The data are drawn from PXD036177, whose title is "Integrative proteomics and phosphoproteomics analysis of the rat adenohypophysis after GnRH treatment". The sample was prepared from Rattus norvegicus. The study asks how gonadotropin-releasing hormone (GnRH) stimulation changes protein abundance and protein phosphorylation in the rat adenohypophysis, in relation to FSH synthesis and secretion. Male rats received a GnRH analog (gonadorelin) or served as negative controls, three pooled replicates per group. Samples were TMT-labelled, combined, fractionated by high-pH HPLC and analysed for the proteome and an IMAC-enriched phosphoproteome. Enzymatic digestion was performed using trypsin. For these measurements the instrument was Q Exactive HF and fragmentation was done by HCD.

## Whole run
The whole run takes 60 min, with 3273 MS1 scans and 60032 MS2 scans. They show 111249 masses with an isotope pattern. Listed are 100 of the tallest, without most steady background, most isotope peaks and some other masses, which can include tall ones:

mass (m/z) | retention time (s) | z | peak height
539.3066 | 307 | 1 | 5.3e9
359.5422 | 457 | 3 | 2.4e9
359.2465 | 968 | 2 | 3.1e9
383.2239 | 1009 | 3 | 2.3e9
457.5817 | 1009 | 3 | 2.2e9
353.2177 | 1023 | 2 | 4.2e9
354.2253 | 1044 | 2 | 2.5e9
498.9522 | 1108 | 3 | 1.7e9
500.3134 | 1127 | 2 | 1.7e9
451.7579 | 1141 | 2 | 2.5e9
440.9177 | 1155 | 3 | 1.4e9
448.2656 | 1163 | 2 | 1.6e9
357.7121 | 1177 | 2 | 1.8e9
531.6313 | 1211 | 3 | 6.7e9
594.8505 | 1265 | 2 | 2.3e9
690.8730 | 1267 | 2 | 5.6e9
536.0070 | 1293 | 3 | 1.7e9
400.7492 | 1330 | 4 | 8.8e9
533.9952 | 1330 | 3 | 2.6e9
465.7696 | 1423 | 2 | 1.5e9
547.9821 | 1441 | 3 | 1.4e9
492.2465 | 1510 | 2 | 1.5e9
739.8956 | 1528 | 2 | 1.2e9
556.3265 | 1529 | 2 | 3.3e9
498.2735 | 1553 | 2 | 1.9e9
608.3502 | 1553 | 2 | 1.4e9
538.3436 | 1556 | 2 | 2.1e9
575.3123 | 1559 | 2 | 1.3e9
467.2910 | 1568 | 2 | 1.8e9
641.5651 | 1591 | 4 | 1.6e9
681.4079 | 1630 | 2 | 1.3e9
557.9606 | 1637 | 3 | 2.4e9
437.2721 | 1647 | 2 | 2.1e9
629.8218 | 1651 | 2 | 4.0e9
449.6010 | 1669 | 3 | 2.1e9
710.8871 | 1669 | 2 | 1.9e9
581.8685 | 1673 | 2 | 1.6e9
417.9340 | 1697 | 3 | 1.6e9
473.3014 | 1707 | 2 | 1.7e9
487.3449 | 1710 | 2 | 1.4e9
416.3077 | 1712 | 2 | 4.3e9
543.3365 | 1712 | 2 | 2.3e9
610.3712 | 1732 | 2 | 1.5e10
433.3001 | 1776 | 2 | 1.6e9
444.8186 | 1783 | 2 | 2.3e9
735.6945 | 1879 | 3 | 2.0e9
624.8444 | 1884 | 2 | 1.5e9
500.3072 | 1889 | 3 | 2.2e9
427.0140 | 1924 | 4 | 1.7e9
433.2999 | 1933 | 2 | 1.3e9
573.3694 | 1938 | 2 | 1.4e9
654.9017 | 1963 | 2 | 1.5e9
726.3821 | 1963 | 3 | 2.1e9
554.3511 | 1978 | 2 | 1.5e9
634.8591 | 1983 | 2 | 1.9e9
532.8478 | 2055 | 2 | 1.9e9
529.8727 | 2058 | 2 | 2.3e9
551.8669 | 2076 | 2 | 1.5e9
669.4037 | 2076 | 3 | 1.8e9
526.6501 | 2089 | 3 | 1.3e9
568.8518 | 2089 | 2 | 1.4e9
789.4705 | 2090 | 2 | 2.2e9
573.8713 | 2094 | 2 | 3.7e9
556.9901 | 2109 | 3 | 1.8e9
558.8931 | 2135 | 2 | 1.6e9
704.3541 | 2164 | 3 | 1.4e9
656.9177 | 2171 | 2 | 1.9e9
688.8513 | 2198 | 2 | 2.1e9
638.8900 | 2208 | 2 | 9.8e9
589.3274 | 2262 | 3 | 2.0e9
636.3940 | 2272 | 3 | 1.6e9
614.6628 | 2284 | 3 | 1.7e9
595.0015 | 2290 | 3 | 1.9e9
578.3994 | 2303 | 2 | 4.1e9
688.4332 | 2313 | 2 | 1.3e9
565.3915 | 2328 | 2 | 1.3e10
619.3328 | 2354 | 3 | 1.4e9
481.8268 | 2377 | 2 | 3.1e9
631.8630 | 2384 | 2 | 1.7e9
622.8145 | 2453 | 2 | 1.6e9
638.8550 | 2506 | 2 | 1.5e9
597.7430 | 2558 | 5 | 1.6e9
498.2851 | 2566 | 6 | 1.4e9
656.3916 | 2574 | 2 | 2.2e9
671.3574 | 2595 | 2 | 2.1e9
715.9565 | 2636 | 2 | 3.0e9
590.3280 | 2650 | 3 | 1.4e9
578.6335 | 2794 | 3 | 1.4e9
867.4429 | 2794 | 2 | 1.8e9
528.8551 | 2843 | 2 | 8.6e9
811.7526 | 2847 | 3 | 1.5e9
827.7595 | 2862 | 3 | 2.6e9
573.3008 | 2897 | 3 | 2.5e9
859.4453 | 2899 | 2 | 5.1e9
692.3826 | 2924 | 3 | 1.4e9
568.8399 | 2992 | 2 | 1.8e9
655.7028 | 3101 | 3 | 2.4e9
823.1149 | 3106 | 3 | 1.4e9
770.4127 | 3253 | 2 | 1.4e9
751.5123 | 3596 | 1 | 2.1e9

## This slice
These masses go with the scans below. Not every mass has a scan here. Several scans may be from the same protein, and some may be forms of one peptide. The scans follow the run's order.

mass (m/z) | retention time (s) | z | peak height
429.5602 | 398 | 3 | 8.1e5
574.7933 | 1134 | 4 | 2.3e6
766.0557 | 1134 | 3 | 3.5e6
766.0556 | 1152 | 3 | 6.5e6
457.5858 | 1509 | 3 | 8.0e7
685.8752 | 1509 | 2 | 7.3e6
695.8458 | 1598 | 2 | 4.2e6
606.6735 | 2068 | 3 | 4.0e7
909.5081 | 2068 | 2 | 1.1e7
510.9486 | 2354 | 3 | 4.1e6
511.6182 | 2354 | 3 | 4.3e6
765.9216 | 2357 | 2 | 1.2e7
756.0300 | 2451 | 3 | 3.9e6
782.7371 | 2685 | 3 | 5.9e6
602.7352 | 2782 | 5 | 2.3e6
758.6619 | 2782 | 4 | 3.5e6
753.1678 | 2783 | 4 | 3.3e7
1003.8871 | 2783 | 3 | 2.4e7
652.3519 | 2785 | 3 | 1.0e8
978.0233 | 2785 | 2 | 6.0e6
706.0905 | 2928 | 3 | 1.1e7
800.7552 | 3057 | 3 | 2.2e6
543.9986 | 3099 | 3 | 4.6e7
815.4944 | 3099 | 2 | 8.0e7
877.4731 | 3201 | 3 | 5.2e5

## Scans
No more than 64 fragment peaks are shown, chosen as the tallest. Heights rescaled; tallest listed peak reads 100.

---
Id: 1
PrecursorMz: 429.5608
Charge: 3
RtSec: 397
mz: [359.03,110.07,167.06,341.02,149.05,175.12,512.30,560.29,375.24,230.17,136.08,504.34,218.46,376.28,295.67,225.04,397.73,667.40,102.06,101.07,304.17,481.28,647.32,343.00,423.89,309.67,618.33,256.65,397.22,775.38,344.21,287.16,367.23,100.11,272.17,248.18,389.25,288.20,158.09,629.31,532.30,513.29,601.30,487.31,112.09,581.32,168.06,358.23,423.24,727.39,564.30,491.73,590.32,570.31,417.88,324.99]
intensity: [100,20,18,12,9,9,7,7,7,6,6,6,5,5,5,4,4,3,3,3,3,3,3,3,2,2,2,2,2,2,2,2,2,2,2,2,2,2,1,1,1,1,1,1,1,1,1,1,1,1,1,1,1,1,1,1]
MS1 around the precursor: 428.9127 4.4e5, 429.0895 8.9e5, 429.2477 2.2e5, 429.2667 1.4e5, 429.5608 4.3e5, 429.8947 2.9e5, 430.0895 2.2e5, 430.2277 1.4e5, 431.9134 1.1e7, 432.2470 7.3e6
Candidates, best first: {"[+229.1629]-NSESQHSLR": "confident"}
Source protein: Ubiquitin carboxyl-terminal hydrolase (Usp45, A0A0G2K4S7)
Marked peaks: 101.07 immonium Q; 102.06 immonium E; 110.07 immonium H; 112.09 immonium R-NH3; 158.09 y1-NH3; 175.12 y1; 230.17 tag ion; 256.65 y4 2+; 288.20 y2; 344.21 b1; 375.24 y3; 423.89 prec-NH3 3+; 491.73 b7-NH3 2+; 512.30 y4; 532.30 a3; 560.29 b3; 629.31 b4-H2O; 647.32 b4; 727.39 y6; 775.38 b5

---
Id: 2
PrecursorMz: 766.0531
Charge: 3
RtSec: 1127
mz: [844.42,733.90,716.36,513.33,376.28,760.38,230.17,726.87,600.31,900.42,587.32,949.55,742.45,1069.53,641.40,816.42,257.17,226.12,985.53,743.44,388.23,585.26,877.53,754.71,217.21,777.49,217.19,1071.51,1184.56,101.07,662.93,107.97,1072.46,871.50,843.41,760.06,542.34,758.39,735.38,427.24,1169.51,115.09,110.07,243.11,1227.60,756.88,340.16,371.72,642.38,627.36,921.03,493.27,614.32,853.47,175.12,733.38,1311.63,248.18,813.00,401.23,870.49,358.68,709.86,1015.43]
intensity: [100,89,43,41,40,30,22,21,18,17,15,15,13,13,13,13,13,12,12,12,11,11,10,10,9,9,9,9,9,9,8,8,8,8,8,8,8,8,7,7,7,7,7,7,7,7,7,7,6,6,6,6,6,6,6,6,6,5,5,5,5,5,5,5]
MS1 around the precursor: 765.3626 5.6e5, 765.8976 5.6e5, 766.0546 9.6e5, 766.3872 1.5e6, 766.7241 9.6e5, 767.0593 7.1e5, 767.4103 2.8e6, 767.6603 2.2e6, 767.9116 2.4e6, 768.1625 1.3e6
Candidates, best first: {"[+229.1629]-GNWEQPQNQN[+0.9840]QTQHK[+229.1629]": "likely", "[+229.1629]-GNWEQPQNQNQ[+0.9840]TQHK[+229.1629]": "unlikely"}
The site of the modification is ambiguous.
Source protein: Ubiquitin associated protein 2-like (Ubap2l, A0A8I5ZUK2)
Marked peaks under the best match: 101.07 immonium Q; 110.07 immonium H; 226.12 internal-QP; 230.17 tag ion; 243.11 internal-QN; 257.17 y2 2+; 340.16 internal-PQN; 371.72 y4 2+; 376.28 y1; 401.23 b2; 427.24 y5-NH3 2+; 493.27 y6 2+; 513.33 y2; 587.32 b3; 614.32 y8 2+; 641.40 y3; 716.36 b4; 726.87 y10 2+; 742.45 y4; 760.06 prec-H2O 3+; 760.38 prec-NH3 3+; 816.42 a5; 844.42 b5; 853.47 y5-NH3; 870.49 y5; 985.53 y6; 1069.53 b7; 1311.63 b9

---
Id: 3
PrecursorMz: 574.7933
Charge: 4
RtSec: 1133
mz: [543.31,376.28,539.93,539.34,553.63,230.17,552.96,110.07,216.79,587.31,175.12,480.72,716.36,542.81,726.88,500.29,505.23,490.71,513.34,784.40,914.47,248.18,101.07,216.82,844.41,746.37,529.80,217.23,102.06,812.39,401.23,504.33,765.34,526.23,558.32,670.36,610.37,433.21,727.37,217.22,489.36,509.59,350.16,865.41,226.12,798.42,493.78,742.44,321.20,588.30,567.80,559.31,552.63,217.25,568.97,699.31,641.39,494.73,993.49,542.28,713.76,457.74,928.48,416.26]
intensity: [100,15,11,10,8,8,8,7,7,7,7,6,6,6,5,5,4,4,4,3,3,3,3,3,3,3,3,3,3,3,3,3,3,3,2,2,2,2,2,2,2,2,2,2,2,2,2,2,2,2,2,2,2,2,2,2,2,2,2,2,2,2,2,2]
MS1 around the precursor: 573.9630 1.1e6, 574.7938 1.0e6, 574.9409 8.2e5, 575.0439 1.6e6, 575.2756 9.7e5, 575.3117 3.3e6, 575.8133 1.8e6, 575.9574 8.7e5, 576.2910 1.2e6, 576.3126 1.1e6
Candidates, best first: {"[+229.1629]-GNWEQPQN[+0.9840]QNQTQHK[+229.1629]": "unlikely", "[+229.1629]-GNWEQPQNQN[+0.9840]QTQHK[+229.1629]": "unlikely", "[+229.1629]-GNWEQPQNQ[+0.9840]NQTQHK[+229.1629]": "unlikely", "[+229.1629]-GNWEQPQ[+0.9840]NQNQTQHK[+229.1629]": "unlikely"}
The site of the modification is ambiguous.
Source protein: Ubiquitin associated protein 2-like (Ubap2l, A0A8I5ZUK2)
Marked peaks under the best match: 101.07 immonium Q; 102.06 immonium E; 110.07 immonium H; 230.17 tag ion; 321.20 y3 2+; 376.28 y1; 401.23 b2; 513.34 y2; 559.31 a3; 587.31 b3; 641.39 y3; 716.36 b4; 726.88 y10 2+; 742.44 y4; 844.41 b5

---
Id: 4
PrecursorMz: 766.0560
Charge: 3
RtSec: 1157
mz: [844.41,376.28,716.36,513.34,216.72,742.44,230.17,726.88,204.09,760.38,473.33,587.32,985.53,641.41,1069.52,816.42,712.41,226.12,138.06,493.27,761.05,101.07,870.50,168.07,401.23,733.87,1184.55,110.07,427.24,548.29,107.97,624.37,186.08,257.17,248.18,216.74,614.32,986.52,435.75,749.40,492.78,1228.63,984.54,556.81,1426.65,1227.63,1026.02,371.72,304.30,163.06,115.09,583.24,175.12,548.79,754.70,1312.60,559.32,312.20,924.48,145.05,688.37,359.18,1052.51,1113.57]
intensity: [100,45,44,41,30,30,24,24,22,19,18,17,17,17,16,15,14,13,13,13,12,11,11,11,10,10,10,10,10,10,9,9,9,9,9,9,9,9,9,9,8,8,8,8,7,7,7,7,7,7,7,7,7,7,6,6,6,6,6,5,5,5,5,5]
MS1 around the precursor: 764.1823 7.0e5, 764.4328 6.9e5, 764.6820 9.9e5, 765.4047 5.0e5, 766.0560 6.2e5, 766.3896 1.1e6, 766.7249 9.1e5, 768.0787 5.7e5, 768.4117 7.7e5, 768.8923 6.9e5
Candidates, best first: {"[+229.1629]-GNWEQPQN[+0.9840]QNQTQHK[+229.1629]": "probable"}
Source protein: Ubiquitin associated protein 2-like (Ubap2l, A0A8I5ZUK2)
Marked peaks: 101.07 immonium Q; 110.07 immonium H; 226.12 internal-QP; 230.17 tag ion; 257.17 y2 2+; 371.72 y4 2+; 376.28 y1; 401.23 b2; 427.24 y5-NH3 2+; 435.75 y5 2+; 492.78 y6 2+; 513.34 y2; 548.29 y7-NH3 2+; 556.81 y7 2+; 559.32 a3; 583.24 internal-PQN[+0.9840]QN; 587.32 b3; 614.32 y8 2+; 624.37 y3-NH3; 716.36 b4; 726.88 y10 2+; 742.44 y4; 760.38 prec-NH3 3+; 816.42 a5; 844.41 b5; 870.50 y5; 984.54 y6; 1052.51 b7-NH3; 1069.52 b7; 1184.55 b8; 1227.63 y8; 1228.63 y8 M+1; 1312.60 b9; 1426.65 b10

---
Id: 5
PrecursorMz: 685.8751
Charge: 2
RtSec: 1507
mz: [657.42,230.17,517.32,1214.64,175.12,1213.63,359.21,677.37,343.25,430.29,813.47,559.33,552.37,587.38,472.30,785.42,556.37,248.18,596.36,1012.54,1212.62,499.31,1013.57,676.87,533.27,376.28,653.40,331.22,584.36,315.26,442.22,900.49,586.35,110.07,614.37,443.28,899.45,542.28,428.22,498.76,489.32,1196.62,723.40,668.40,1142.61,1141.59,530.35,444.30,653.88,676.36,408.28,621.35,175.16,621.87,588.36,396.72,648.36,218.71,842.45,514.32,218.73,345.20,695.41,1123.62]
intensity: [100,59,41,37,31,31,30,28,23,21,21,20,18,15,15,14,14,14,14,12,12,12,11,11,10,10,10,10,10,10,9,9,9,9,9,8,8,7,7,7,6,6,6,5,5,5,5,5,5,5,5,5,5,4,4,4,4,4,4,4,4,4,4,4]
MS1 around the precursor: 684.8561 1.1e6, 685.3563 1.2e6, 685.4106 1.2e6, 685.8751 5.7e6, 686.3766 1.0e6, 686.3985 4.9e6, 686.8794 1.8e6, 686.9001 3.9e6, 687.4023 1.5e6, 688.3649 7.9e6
Candidates, best first: {"[+229.1629]-ELNHC[+57.0215]LSLR": "confident"}
Source protein: Bifunctional glutamate/proline--tRNA ligase (Eprs1, A0A8I6GJ92)
Marked peaks: 110.07 immonium H; 175.12 y1; 230.17 tag ion; 331.22 a1; 359.21 b1; 442.22 b5 2+; 444.30 a2; 472.30 b2; 498.76 b6 2+; 533.27 b7-H2O 2+; 542.28 b7 2+; 586.35 b3; 648.36 y5; 676.87 prec-H2O 2+; 677.37 prec-NH3 2+; 723.40 b4; 785.42 y6; 899.45 y7; 1012.54 y8; 1196.62 b8

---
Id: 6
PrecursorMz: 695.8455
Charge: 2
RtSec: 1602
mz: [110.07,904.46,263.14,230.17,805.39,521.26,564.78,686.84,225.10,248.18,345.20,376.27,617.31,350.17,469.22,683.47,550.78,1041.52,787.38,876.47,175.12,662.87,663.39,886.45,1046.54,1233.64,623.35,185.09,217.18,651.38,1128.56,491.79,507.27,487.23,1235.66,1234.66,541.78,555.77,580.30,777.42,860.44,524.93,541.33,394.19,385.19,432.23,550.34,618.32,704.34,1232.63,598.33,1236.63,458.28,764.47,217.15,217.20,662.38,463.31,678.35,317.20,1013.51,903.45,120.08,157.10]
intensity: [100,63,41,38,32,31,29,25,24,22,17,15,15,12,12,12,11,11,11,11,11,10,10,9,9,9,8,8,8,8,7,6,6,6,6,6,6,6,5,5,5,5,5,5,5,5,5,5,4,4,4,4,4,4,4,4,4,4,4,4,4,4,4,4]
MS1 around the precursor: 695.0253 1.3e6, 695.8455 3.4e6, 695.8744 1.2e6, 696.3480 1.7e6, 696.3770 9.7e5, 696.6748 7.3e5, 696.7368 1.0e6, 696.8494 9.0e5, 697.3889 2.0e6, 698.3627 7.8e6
Candidates, best first: {"[+229.1629]-SANDSTVHSPF": "confident"}
Source protein: Ubiquitin associated protein 2-like (Ubap2l, A0A8I5ZUK2)
Marked peaks: 110.07 immonium H; 120.08 immonium F; 157.10 internal-SP-CO; 185.09 internal-SP; 225.10 internal-HS; 230.17 tag ion; 263.14 y2; 317.20 b1; 350.17 y3; 469.22 y4-H2O; 487.23 y4; 521.26 b8 2+; 555.77 b9-H2O 2+; 564.78 b9 2+; 617.31 b4; 686.84 prec-H2O 2+; 704.34 b5; 787.38 b6-H2O; 805.39 b6; 876.47 a7; 886.45 b7-H2O; 904.46 b7; 1041.52 b8; 1128.56 b9

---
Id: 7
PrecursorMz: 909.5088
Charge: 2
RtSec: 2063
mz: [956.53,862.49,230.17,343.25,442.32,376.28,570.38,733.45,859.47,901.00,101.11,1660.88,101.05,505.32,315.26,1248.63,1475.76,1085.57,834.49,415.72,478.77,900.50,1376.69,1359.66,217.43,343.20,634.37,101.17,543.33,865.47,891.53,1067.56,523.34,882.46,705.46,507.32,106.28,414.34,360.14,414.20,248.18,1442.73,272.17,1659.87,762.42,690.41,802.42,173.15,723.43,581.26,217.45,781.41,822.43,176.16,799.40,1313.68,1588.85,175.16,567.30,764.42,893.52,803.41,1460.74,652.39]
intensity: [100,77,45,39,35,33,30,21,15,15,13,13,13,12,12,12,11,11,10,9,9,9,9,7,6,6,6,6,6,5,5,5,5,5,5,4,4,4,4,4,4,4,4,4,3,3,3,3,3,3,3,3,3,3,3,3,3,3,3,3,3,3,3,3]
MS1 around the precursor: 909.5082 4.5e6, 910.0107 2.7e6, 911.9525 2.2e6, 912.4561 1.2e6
Candidates, best first: {"[+229.1629]-LVQYEPPQEEK[+229.1629]": "confident"}
Source protein: RCG31143 (Mycbp, A6IS38)
Marked peaks: 230.17 tag ion; 315.26 a1; 343.25 b1; 376.28 y1; 442.32 b2; 478.77 y6 2+; 505.32 y2; 570.38 b3; 581.26 internal-PPQEE; 634.37 y3; 733.45 b4; 762.42 y4; 834.49 a5; 859.47 y5; 862.49 b5; 900.50 prec-H2O 2+; 901.00 prec-NH3 2+; 956.53 y6; 1067.56 y7-H2O; 1085.57 y7; 1248.63 y8; 1313.68 b9; 1359.66 y9-NH3; 1376.69 y9; 1442.73 b10; 1475.76 y10

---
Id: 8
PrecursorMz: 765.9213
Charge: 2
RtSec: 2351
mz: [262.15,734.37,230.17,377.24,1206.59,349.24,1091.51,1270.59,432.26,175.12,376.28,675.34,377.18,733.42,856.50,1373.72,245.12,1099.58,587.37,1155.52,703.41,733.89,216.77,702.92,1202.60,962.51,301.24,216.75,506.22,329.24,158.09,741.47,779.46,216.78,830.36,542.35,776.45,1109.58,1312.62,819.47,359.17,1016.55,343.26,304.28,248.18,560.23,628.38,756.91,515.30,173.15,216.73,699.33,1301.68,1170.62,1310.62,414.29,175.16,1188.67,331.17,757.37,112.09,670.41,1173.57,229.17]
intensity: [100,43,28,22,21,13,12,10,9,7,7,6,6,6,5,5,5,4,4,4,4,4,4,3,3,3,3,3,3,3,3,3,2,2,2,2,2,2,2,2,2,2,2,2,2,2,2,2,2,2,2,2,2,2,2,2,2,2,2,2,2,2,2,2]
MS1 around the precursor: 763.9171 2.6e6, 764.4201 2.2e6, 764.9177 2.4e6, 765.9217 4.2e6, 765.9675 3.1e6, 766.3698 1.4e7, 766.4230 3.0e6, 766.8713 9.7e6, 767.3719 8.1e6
Candidates, best first: {"[+229.1629]-VGELLDQDAVSR": "confident"}
Source protein: ADP-ribosylhydrolase ARH3 (Adprs, F7FP45)
Marked peaks: 112.09 immonium R-NH3; 158.09 y1-NH3; 175.12 y1; 230.17 tag ion; 245.12 y2-NH3; 262.15 y2; 301.24 a1; 329.24 b1; 432.26 y4; 515.30 b3; 628.38 b4; 675.34 y6; 741.47 b5; 756.91 prec-H2O 2+; 856.50 b6; 1016.55 y9; 1099.58 b8; 1170.62 b9; 1202.60 y11

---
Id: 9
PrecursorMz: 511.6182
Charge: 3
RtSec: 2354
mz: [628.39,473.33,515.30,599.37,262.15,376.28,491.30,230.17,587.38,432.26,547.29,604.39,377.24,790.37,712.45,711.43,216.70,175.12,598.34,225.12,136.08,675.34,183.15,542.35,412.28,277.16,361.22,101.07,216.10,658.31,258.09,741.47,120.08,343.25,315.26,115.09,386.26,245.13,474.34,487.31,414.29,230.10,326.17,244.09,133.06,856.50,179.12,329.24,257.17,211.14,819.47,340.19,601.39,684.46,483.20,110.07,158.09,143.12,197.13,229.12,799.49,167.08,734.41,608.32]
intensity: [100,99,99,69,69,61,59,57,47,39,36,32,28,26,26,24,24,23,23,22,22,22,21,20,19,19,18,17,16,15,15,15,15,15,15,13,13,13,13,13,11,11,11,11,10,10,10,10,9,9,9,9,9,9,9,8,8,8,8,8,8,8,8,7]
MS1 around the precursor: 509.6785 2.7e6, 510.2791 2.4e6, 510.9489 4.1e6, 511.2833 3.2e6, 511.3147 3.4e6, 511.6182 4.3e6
Candidates, best first: {"[+229.1629]-VGELLDQDAVSR picked at isotope +2": "confident"}
Source protein: ADP-ribosylhydrolase ARH3 (Adprs, F7FP45)
Marked peaks: 101.07 immonium Q; 158.09 y1-NH3; 175.12 y1; 230.17 tag ion; 245.13 y2-NH3; 262.15 y2; 329.24 b1; 361.22 y3; 386.26 b2; 432.26 y4; 487.31 a3; 515.30 b3; 547.29 y5; 628.39 b4; 658.31 y6-NH3; 675.34 y6; 741.47 b5; 790.37 y7; 856.50 b6

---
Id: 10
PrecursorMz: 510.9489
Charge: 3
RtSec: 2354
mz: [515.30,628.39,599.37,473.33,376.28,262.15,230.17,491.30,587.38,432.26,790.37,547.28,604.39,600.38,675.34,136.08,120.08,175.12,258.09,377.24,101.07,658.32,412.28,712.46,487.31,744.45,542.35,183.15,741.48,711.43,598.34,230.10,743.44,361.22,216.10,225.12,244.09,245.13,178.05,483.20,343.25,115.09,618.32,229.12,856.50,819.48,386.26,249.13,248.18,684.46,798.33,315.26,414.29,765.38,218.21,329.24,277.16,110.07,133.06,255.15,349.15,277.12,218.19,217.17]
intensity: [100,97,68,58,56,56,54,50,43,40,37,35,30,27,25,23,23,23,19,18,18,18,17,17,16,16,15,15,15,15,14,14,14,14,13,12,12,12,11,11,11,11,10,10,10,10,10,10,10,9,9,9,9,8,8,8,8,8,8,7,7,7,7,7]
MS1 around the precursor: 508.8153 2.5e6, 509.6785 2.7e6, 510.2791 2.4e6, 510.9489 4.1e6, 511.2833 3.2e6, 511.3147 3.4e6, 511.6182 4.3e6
The same neutral mass as scan 8, in a different charge state and at about the same time. The peaks in common include scan 8's b3, b4, b5, b6, y1, y2, y4 and y6.
Candidates, best first: {"[+229.1629]-VGELLDQDAVSR": "confident"}
Source protein: ADP-ribosylhydrolase ARH3 (Adprs, F7FP45)
Marked peaks: 101.07 immonium Q; 175.12 y1; 230.17 tag ion; 245.13 y2-NH3; 262.15 y2; 329.24 b1; 361.22 y3; 386.26 b2; 432.26 y4; 487.31 a3; 515.30 b3; 547.28 y5; 628.39 b4; 658.32 y6-NH3; 675.34 y6; 741.48 b5; 790.37 y7; 856.50 b6

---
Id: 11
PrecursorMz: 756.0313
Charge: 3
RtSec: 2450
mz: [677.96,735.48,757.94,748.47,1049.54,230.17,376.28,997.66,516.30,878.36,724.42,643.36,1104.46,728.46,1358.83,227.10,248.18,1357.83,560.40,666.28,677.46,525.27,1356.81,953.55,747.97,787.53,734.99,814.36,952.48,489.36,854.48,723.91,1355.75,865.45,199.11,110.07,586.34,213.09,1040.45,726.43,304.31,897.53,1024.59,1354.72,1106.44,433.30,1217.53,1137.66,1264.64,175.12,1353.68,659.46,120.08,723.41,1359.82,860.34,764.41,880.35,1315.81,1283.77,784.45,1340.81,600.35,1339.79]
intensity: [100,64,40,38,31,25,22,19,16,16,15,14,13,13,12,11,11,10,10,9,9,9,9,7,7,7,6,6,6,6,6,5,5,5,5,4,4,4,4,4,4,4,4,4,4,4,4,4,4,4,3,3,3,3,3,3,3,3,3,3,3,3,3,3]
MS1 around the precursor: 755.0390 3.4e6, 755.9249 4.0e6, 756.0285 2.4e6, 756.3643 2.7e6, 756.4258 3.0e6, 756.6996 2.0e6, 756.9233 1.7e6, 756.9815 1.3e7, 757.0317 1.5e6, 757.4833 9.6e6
Candidates, best first: {"[+229.1629]-C[+57.0215]M[+15.9949]EPDPEIPSTFNSLQR": "confident"}
Source protein: ADP-ribosylhydrolase ARH3 (Adprs, F7FP45)
Marked peaks: 120.08 immonium F; 175.12 y1; 230.17 tag ion; 525.27 y9 2+; 666.28 b3; 764.41 y6; 814.36 b5-CH4SO; 860.34 b5-H2O; 865.45 y7; 878.36 b5; 952.48 y8; 1049.54 y9; 1104.46 b7; 1217.53 b8

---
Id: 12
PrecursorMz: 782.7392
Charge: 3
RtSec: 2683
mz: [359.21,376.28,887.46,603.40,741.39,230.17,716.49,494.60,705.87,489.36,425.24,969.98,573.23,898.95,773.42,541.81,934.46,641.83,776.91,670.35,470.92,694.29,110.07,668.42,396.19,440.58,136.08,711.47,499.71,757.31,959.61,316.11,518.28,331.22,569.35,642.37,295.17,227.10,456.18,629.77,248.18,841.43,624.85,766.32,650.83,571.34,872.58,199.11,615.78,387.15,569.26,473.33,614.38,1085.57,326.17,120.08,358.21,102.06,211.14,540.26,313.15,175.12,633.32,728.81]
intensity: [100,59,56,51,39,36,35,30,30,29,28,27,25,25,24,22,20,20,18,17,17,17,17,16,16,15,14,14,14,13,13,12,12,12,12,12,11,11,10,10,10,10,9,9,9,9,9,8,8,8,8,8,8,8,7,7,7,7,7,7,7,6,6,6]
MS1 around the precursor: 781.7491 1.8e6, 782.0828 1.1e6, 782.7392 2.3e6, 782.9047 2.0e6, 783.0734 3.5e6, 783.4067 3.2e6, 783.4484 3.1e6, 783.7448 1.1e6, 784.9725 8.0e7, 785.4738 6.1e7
Candidates, best first: {"[+229.1629]-ERPAAAVSAPC[+57.0215]AAAEDAAILY": "confident"}
Source protein: Bifunctional glutamate/proline--tRNA ligase (Eprs1, A0A8I6GJ92)
Marked peaks: 102.06 immonium E; 136.08 immonium Y; 230.17 tag ion; 295.17 y2; 316.11 internal-AED; 331.22 a1; 359.21 b1; 387.15 internal-AAED; 541.81 b9 2+; 670.35 b11 2+; 705.87 b12 2+; 741.39 b13 2+; 776.91 b14 2+; 841.43 b15 2+; 898.95 b16 2+; 934.46 b17 2+; 969.98 b18 2+

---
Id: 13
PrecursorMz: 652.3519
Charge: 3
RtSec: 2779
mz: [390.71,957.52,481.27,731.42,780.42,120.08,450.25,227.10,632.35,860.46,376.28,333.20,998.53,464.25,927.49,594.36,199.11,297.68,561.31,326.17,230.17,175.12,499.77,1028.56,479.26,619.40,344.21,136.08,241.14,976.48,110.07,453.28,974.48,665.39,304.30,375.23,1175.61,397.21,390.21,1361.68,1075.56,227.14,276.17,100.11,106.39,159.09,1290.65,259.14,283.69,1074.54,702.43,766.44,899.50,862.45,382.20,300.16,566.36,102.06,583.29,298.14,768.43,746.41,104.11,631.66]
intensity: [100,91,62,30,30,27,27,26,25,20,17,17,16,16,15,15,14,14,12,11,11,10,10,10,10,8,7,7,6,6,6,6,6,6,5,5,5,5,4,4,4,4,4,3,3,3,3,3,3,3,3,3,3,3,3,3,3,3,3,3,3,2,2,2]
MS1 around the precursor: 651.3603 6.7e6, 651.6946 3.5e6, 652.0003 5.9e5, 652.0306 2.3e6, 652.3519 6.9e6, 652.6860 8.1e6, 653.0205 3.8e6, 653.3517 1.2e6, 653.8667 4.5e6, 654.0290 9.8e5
Candidates, best first: {"[+229.1629]-NHIADFAPEVAWVTR": "confident"}
Source protein: Bifunctional glutamate/proline--tRNA ligase (Eprs1, A0A8I6GJ92)
Marked peaks: 102.06 immonium E; 110.07 immonium H; 120.08 immonium F; 159.09 immonium W; 175.12 y1; 199.11 internal-PE-CO; 227.10 internal-PE; 230.17 tag ion; 241.14 b2 2+; 259.14 y2-NH3; 276.17 y2; 297.68 b3 2+; 298.14 internal-APE; 300.16 internal-IAD; 326.17 internal-PEV; 333.20 b4 2+; 344.21 b1; 375.23 y3; 382.20 b5-NH3 2+; 390.71 b5 2+; 397.21 internal-APEV; 453.28 a2; 464.25 b6 2+; 479.26 y8 2+; 481.27 b2; 499.77 b7 2+; 561.31 y4; 566.36 a3; 583.29 internal-PEVAW; 594.36 b3; 632.35 y5; 665.39 b4; 731.42 y6; 780.42 b5; 860.46 y7; 899.50 a6; 927.49 b6; 957.52 y8; 998.53 b7; 1028.56 y9; 1290.65 y11; 1361.68 y12

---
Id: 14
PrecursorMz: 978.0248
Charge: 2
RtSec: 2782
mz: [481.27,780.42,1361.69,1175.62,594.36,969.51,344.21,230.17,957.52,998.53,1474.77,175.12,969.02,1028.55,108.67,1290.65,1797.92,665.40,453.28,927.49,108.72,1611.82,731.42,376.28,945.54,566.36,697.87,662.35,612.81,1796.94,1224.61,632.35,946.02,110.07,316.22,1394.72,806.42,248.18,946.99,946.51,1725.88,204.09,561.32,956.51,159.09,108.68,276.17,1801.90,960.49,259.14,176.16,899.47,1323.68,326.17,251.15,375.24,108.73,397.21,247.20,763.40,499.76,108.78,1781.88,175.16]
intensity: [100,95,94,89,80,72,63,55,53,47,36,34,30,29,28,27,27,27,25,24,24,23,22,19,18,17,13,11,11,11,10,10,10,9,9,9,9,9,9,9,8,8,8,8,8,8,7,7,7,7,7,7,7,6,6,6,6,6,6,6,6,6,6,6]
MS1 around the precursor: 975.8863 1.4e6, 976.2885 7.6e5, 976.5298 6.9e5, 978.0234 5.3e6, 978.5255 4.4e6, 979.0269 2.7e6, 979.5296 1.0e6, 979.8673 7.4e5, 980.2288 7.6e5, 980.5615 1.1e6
Same neutral mass as scan 13, at another charge and at about the same time. Recurring here: that scan's y3, y4, y5, y6, y8, y9, y11 and y12.
Candidates, best first: {"[+229.1629]-NHIADFAPEVAWVTR": "confident"}
Source protein: Bifunctional glutamate/proline--tRNA ligase (Eprs1, A0A8I6GJ92)
Marked peaks: 110.07 immonium H; 159.09 immonium W; 175.12 y1; 230.17 tag ion; 251.15 internal-HI; 259.14 y2-NH3; 276.17 y2; 316.22 a1; 326.17 internal-PEV; 344.21 b1; 375.24 y3; 397.21 internal-APEV; 453.28 a2; 481.27 b2; 499.76 b7 2+; 561.32 y4; 566.36 a3; 594.36 b3; 612.81 b9 2+; 632.35 y5; 662.35 b10 2+; 665.40 b4; 697.87 b11 2+; 731.42 y6; 763.40 b5-NH3; 780.42 b5; 806.42 y14 2+; 927.49 b6; 957.52 y8; 969.02 prec-H2O 2+; 969.51 prec-NH3 2+; 998.53 b7; 1028.55 y9; 1175.62 y10; 1224.61 b9; 1290.65 y11; 1323.68 b10; 1361.69 y12; 1394.72 b11; 1474.77 y13; 1611.82 y14

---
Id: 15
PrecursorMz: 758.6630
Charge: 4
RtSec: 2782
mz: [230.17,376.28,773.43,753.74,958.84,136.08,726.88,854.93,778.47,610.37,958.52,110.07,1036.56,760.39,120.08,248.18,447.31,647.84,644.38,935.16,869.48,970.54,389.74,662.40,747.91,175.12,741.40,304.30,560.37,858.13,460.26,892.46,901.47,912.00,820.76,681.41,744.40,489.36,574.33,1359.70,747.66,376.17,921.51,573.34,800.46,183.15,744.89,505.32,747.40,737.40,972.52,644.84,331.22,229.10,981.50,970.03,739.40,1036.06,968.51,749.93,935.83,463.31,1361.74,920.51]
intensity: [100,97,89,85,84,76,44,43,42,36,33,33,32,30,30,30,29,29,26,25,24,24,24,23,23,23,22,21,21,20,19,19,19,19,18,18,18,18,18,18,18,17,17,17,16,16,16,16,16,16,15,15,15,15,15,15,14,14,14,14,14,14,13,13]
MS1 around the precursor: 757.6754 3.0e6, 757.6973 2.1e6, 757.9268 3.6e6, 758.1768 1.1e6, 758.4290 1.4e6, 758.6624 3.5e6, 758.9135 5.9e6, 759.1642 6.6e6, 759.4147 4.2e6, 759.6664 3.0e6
Candidates, best first: no reliable match

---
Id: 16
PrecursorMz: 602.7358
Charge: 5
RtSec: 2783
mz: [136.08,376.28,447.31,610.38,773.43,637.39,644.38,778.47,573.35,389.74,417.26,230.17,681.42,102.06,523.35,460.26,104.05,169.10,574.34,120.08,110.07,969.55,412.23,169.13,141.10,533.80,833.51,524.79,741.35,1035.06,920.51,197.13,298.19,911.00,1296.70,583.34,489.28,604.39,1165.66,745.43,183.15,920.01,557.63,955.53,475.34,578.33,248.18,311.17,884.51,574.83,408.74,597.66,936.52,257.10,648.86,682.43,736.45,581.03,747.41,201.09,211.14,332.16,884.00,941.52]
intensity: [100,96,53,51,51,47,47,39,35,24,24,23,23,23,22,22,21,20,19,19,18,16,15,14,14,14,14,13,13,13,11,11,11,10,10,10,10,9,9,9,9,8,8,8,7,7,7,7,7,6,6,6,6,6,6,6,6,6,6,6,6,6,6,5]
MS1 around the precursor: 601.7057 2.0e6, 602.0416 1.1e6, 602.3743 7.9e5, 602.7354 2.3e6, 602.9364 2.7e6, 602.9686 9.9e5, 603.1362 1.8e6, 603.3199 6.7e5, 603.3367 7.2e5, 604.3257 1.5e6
Candidates, best first: {"[+229.1629]-TELAEPIAIRPTSETVMYPAYAK[+229.1629]": "confident"}
Source protein: Bifunctional glutamate/proline--tRNA ligase (Eprs1, A0A8I6GJ92)
Marked peaks: 102.06 immonium E; 104.05 immonium M; 136.08 immonium Y; 141.10 internal-PA-CO; 169.10 internal-PA; 183.15 internal-PI-CO; 201.09 internal-AE; 211.14 internal-PI; 230.17 tag ion; 332.16 internal-YPA; 376.28 y1; 389.74 y5 2+; 447.31 y2; 460.26 b2; 573.35 b3; 610.38 y3; 644.38 b4; 681.42 y4; 745.43 a5; 773.43 b5; 778.47 y5; 911.00 b15-H2O 2+; 920.01 b15 2+; 920.51 b15 2+ M+1; 941.52 y6; 969.55 b16 2+; 1035.06 b17 2+

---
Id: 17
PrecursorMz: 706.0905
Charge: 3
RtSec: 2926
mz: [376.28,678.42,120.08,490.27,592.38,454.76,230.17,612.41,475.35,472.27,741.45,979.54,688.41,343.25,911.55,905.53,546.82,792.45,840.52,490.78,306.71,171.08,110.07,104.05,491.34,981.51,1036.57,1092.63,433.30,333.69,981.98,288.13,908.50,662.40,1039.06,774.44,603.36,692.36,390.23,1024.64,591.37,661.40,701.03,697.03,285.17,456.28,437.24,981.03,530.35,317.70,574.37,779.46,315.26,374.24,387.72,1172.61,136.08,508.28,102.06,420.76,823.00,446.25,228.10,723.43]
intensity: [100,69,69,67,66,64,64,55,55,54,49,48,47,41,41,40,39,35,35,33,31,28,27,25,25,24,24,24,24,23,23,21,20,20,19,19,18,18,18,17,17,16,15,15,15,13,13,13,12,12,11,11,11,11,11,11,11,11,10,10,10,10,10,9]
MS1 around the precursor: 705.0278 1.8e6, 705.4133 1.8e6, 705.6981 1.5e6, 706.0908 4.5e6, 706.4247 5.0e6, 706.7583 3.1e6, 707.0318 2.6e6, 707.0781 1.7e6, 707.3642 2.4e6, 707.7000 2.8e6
Candidates, best first: {"[+229.1629]-AGNPPLEALLAVEHVK[+229.1629]": "confident"}
Source protein: Bifunctional glutamate/proline--tRNA ligase (Eprs1, A0A8I6GJ92)
Marked peaks: 102.06 immonium E; 110.07 immonium H; 230.17 tag ion; 306.71 y3 2+; 376.28 y1; 420.76 y5 2+; 437.24 internal-PPLE; 456.28 y6 2+; 472.27 b3; 475.35 y2; 508.28 internal-PPLEA; 612.41 y3; 723.43 y4-H2O; 741.45 y4; 779.46 b6; 823.00 y13 2+; 840.52 y5; 908.50 b7; 911.55 y6; 979.54 b8; 1024.64 y7; 1092.63 b9

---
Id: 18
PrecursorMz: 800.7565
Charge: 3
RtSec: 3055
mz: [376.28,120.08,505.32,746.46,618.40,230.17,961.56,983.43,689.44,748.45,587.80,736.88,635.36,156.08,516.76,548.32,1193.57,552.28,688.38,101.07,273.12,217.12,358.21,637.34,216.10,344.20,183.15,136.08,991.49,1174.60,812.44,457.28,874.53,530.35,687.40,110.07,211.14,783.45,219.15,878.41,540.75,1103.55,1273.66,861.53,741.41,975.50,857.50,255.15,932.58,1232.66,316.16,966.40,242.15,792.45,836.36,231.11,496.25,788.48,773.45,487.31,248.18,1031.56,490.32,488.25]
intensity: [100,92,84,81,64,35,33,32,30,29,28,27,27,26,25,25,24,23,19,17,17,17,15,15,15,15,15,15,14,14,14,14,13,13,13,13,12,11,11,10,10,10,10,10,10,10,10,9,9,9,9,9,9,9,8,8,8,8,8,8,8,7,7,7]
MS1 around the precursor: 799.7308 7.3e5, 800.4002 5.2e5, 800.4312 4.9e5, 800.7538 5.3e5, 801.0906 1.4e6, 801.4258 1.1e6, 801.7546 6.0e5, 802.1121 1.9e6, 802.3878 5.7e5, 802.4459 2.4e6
Candidates, best first: {"LGVENC[+57.0215]YFPIFVSQGALEK[+229.1629]": "confident"}
Source protein: Bifunctional glutamate/proline--tRNA ligase (Eprs1, A0A8I6GJ92)
Marked peaks: 101.07 immonium Q; 120.08 immonium F; 136.08 immonium Y; 183.15 internal-PI-CO; 211.14 internal-PI; 216.10 internal-SQ; 230.17 tag ion; 242.15 internal-GAL; 273.12 internal-SQG; 358.21 internal-FPI; 376.28 y1; 457.28 internal-PIFV; 487.31 y2-H2O; 496.25 b5-NH3; 505.32 y2; 618.40 y3; 689.44 y4; 746.46 y5; 836.36 b7; 857.50 y6-NH3; 874.53 y6; 961.56 y7; 966.40 b8-NH3; 983.43 b8; 1193.57 b10

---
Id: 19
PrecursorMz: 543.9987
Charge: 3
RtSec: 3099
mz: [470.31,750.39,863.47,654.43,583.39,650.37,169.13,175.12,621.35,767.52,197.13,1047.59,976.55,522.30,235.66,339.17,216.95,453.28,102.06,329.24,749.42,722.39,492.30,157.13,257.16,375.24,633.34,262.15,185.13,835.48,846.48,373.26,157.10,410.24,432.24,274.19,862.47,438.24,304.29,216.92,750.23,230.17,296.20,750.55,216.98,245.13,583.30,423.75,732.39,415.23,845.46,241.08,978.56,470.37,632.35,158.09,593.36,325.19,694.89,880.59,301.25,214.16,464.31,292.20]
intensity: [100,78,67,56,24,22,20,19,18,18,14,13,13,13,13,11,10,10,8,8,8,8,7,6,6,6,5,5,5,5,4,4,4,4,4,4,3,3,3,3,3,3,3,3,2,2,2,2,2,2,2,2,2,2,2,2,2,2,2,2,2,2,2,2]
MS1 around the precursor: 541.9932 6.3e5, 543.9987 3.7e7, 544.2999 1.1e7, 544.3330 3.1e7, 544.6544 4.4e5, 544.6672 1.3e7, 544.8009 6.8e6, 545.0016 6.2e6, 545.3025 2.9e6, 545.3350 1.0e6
Candidates, best first: {"[+229.1629]-VYEELLAIPVVR": "confident"}
Source protein: Bifunctional glutamate/proline--tRNA ligase (Eprs1, A0A8I6GJ92)
Marked peaks: 102.06 immonium E; 157.13 internal-LA-CO; 158.09 y1-NH3; 169.13 internal-PV-CO; 175.12 y1; 185.13 internal-LA; 197.13 internal-PV; 230.17 tag ion; 235.66 y4 2+; 257.16 y2-NH3; 274.19 y2; 292.20 y5 2+; 296.20 internal-PVV; 301.25 a1; 329.24 b1; 373.26 y3; 453.28 y4-NH3; 464.31 a2; 470.31 y4; 492.30 b2; 583.39 y5; 621.35 b3; 654.43 y6; 722.39 a4; 750.39 b4; 767.52 y7; 835.48 a5; 845.46 b5-H2O; 863.47 b5; 976.55 b6; 1047.59 b7

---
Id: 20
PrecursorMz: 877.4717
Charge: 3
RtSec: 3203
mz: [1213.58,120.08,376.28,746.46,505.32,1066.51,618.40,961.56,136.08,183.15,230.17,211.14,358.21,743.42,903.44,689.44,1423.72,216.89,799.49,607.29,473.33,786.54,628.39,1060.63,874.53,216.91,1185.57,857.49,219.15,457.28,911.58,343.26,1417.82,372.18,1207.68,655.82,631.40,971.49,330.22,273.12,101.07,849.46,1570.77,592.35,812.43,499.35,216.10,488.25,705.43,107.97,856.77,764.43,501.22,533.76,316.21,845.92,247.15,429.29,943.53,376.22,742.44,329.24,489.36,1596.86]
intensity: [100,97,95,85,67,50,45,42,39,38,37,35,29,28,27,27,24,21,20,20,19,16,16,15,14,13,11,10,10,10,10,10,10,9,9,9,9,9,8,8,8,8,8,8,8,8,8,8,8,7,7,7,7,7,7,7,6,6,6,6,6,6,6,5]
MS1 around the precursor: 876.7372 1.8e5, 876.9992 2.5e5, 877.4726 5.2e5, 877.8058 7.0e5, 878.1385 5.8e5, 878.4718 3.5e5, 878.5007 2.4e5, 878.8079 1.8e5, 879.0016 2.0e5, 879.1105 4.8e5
Relative to scan 18, the neutral mass is about 230.15 Da heavier. Recurring here: scan 18's y1, y2, y3, y4, y5, y6 and y7. Shifted by that mass: scan 18's b7 to 1066.51, b8 to 1213.58, b10 to 1423.72.
Candidates, best first: {"[+229.1629]-LGVEN[+0.9840]C[+57.0215]YFPIFVSQGALEK[+229.1629]": "confident"}
Source protein: Bifunctional glutamate/proline--tRNA ligase (Eprs1, A0A8I6GJ92)
Marked peaks: 101.07 immonium Q; 120.08 immonium F; 136.08 immonium Y; 183.15 internal-PI-CO; 211.14 internal-PI; 216.10 internal-SQ; 219.15 internal-FV-CO; 230.17 tag ion; 247.15 internal-FV; 273.12 internal-SQG; 343.26 b1; 358.21 internal-FPI; 376.28 y1; 457.28 internal-PIFV; 499.35 b3; 505.32 y2; 618.40 y3; 628.39 b4; 689.44 y4; 743.42 b5; 746.46 y5; 857.49 y6-NH3; 874.53 y6; 903.44 b6; 943.53 y7-H2O; 961.56 y7; 1060.63 y8; 1066.51 b7; 1207.68 y9; 1213.58 b8; 1417.82 y11; 1423.72 b10; 1570.77 b11

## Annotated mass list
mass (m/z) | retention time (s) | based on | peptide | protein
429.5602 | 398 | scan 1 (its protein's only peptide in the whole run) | [+229.1629]-NSESQHSLR | Usp45 (rests on one peptide)
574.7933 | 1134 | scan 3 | [+229.1629]-GNWEQPQN[+0.9840]QNQTQHK[+229.1629] (site uncertain) | Ubap2l
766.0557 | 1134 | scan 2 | [+229.1629]-GNWEQPQNQN[+0.9840]QTQHK[+229.1629] (site uncertain) | Ubap2l
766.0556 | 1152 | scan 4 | [+229.1629]-GNWEQPQN[+0.9840]QNQTQHK[+229.1629] | Ubap2l
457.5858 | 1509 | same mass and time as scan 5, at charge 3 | [+229.1629]-ELNHC[+57.0215]LSLR | Eprs1
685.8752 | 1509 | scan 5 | [+229.1629]-ELNHC[+57.0215]LSLR | Eprs1
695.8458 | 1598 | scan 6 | [+229.1629]-SANDSTVHSPF | Ubap2l
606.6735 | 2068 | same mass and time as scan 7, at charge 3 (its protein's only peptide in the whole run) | [+229.1629]-LVQYEPPQEEK[+229.1629] | Mycbp (rests on one peptide)
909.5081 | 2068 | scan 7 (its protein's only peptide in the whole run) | [+229.1629]-LVQYEPPQEEK[+229.1629] | Mycbp (rests on one peptide)
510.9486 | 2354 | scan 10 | [+229.1629]-VGELLDQDAVSR | Adprs
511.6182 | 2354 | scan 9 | [+229.1629]-VGELLDQDAVSR picked at isotope +2 | Adprs
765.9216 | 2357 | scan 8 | [+229.1629]-VGELLDQDAVSR | Adprs
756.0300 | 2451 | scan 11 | [+229.1629]-C[+57.0215]M[+15.9949]EPDPEIPSTFNSLQR | Adprs
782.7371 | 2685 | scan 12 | [+229.1629]-ERPAAAVSAPC[+57.0215]AAAEDAAILY | Eprs1
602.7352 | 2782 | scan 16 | [+229.1629]-TELAEPIAIRPTSETVMYPAYAK[+229.1629] | Eprs1
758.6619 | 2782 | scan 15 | unassigned | -
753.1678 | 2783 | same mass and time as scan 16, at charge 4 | [+229.1629]-TELAEPIAIRPTSETVMYPAYAK[+229.1629] | Eprs1
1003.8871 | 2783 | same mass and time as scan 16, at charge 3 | [+229.1629]-TELAEPIAIRPTSETVMYPAYAK[+229.1629] | Eprs1
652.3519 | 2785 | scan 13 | [+229.1629]-NHIADFAPEVAWVTR | Eprs1
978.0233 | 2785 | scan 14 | [+229.1629]-NHIADFAPEVAWVTR | Eprs1
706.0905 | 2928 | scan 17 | [+229.1629]-AGNPPLEALLAVEHVK[+229.1629] | Eprs1
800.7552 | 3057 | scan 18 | LGVENC[+57.0215]YFPIFVSQGALEK[+229.1629] | Eprs1
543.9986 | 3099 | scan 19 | [+229.1629]-VYEELLAIPVVR | Eprs1
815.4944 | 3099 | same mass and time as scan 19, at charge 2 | [+229.1629]-VYEELLAIPVVR | Eprs1
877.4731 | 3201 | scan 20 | [+229.1629]-LGVEN[+0.9840]C[+57.0215]YFPIFVSQGALEK[+229.1629] | Eprs1

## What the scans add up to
- Scans 2, 3, 4 and 6: 2 peptides of Ubiquitin associated protein 2-like (Ubap2l, A0A8I5ZUK2). These scans cover residues 12-26 and 444-454 of its 1123 residues.
- Scans 5, 12, 13, 14, 16, 17, 18, 19 and 20: 7 peptides of Bifunctional glutamate/proline--tRNA ligase (Eprs1, A0A8I6GJ92). These scans cover residues 10-25, 101-109, 741-761, 1078-1096, 1099-1113, 1117-1139 and 1203-1214 of its 1519 residues.
- Scans 8, 9, 10 and 11: 2 peptides of ADP-ribosylhydrolase ARH3 (Adprs, F7FP45). These scans cover residues 255-266 and 293-309 of its 370 residues.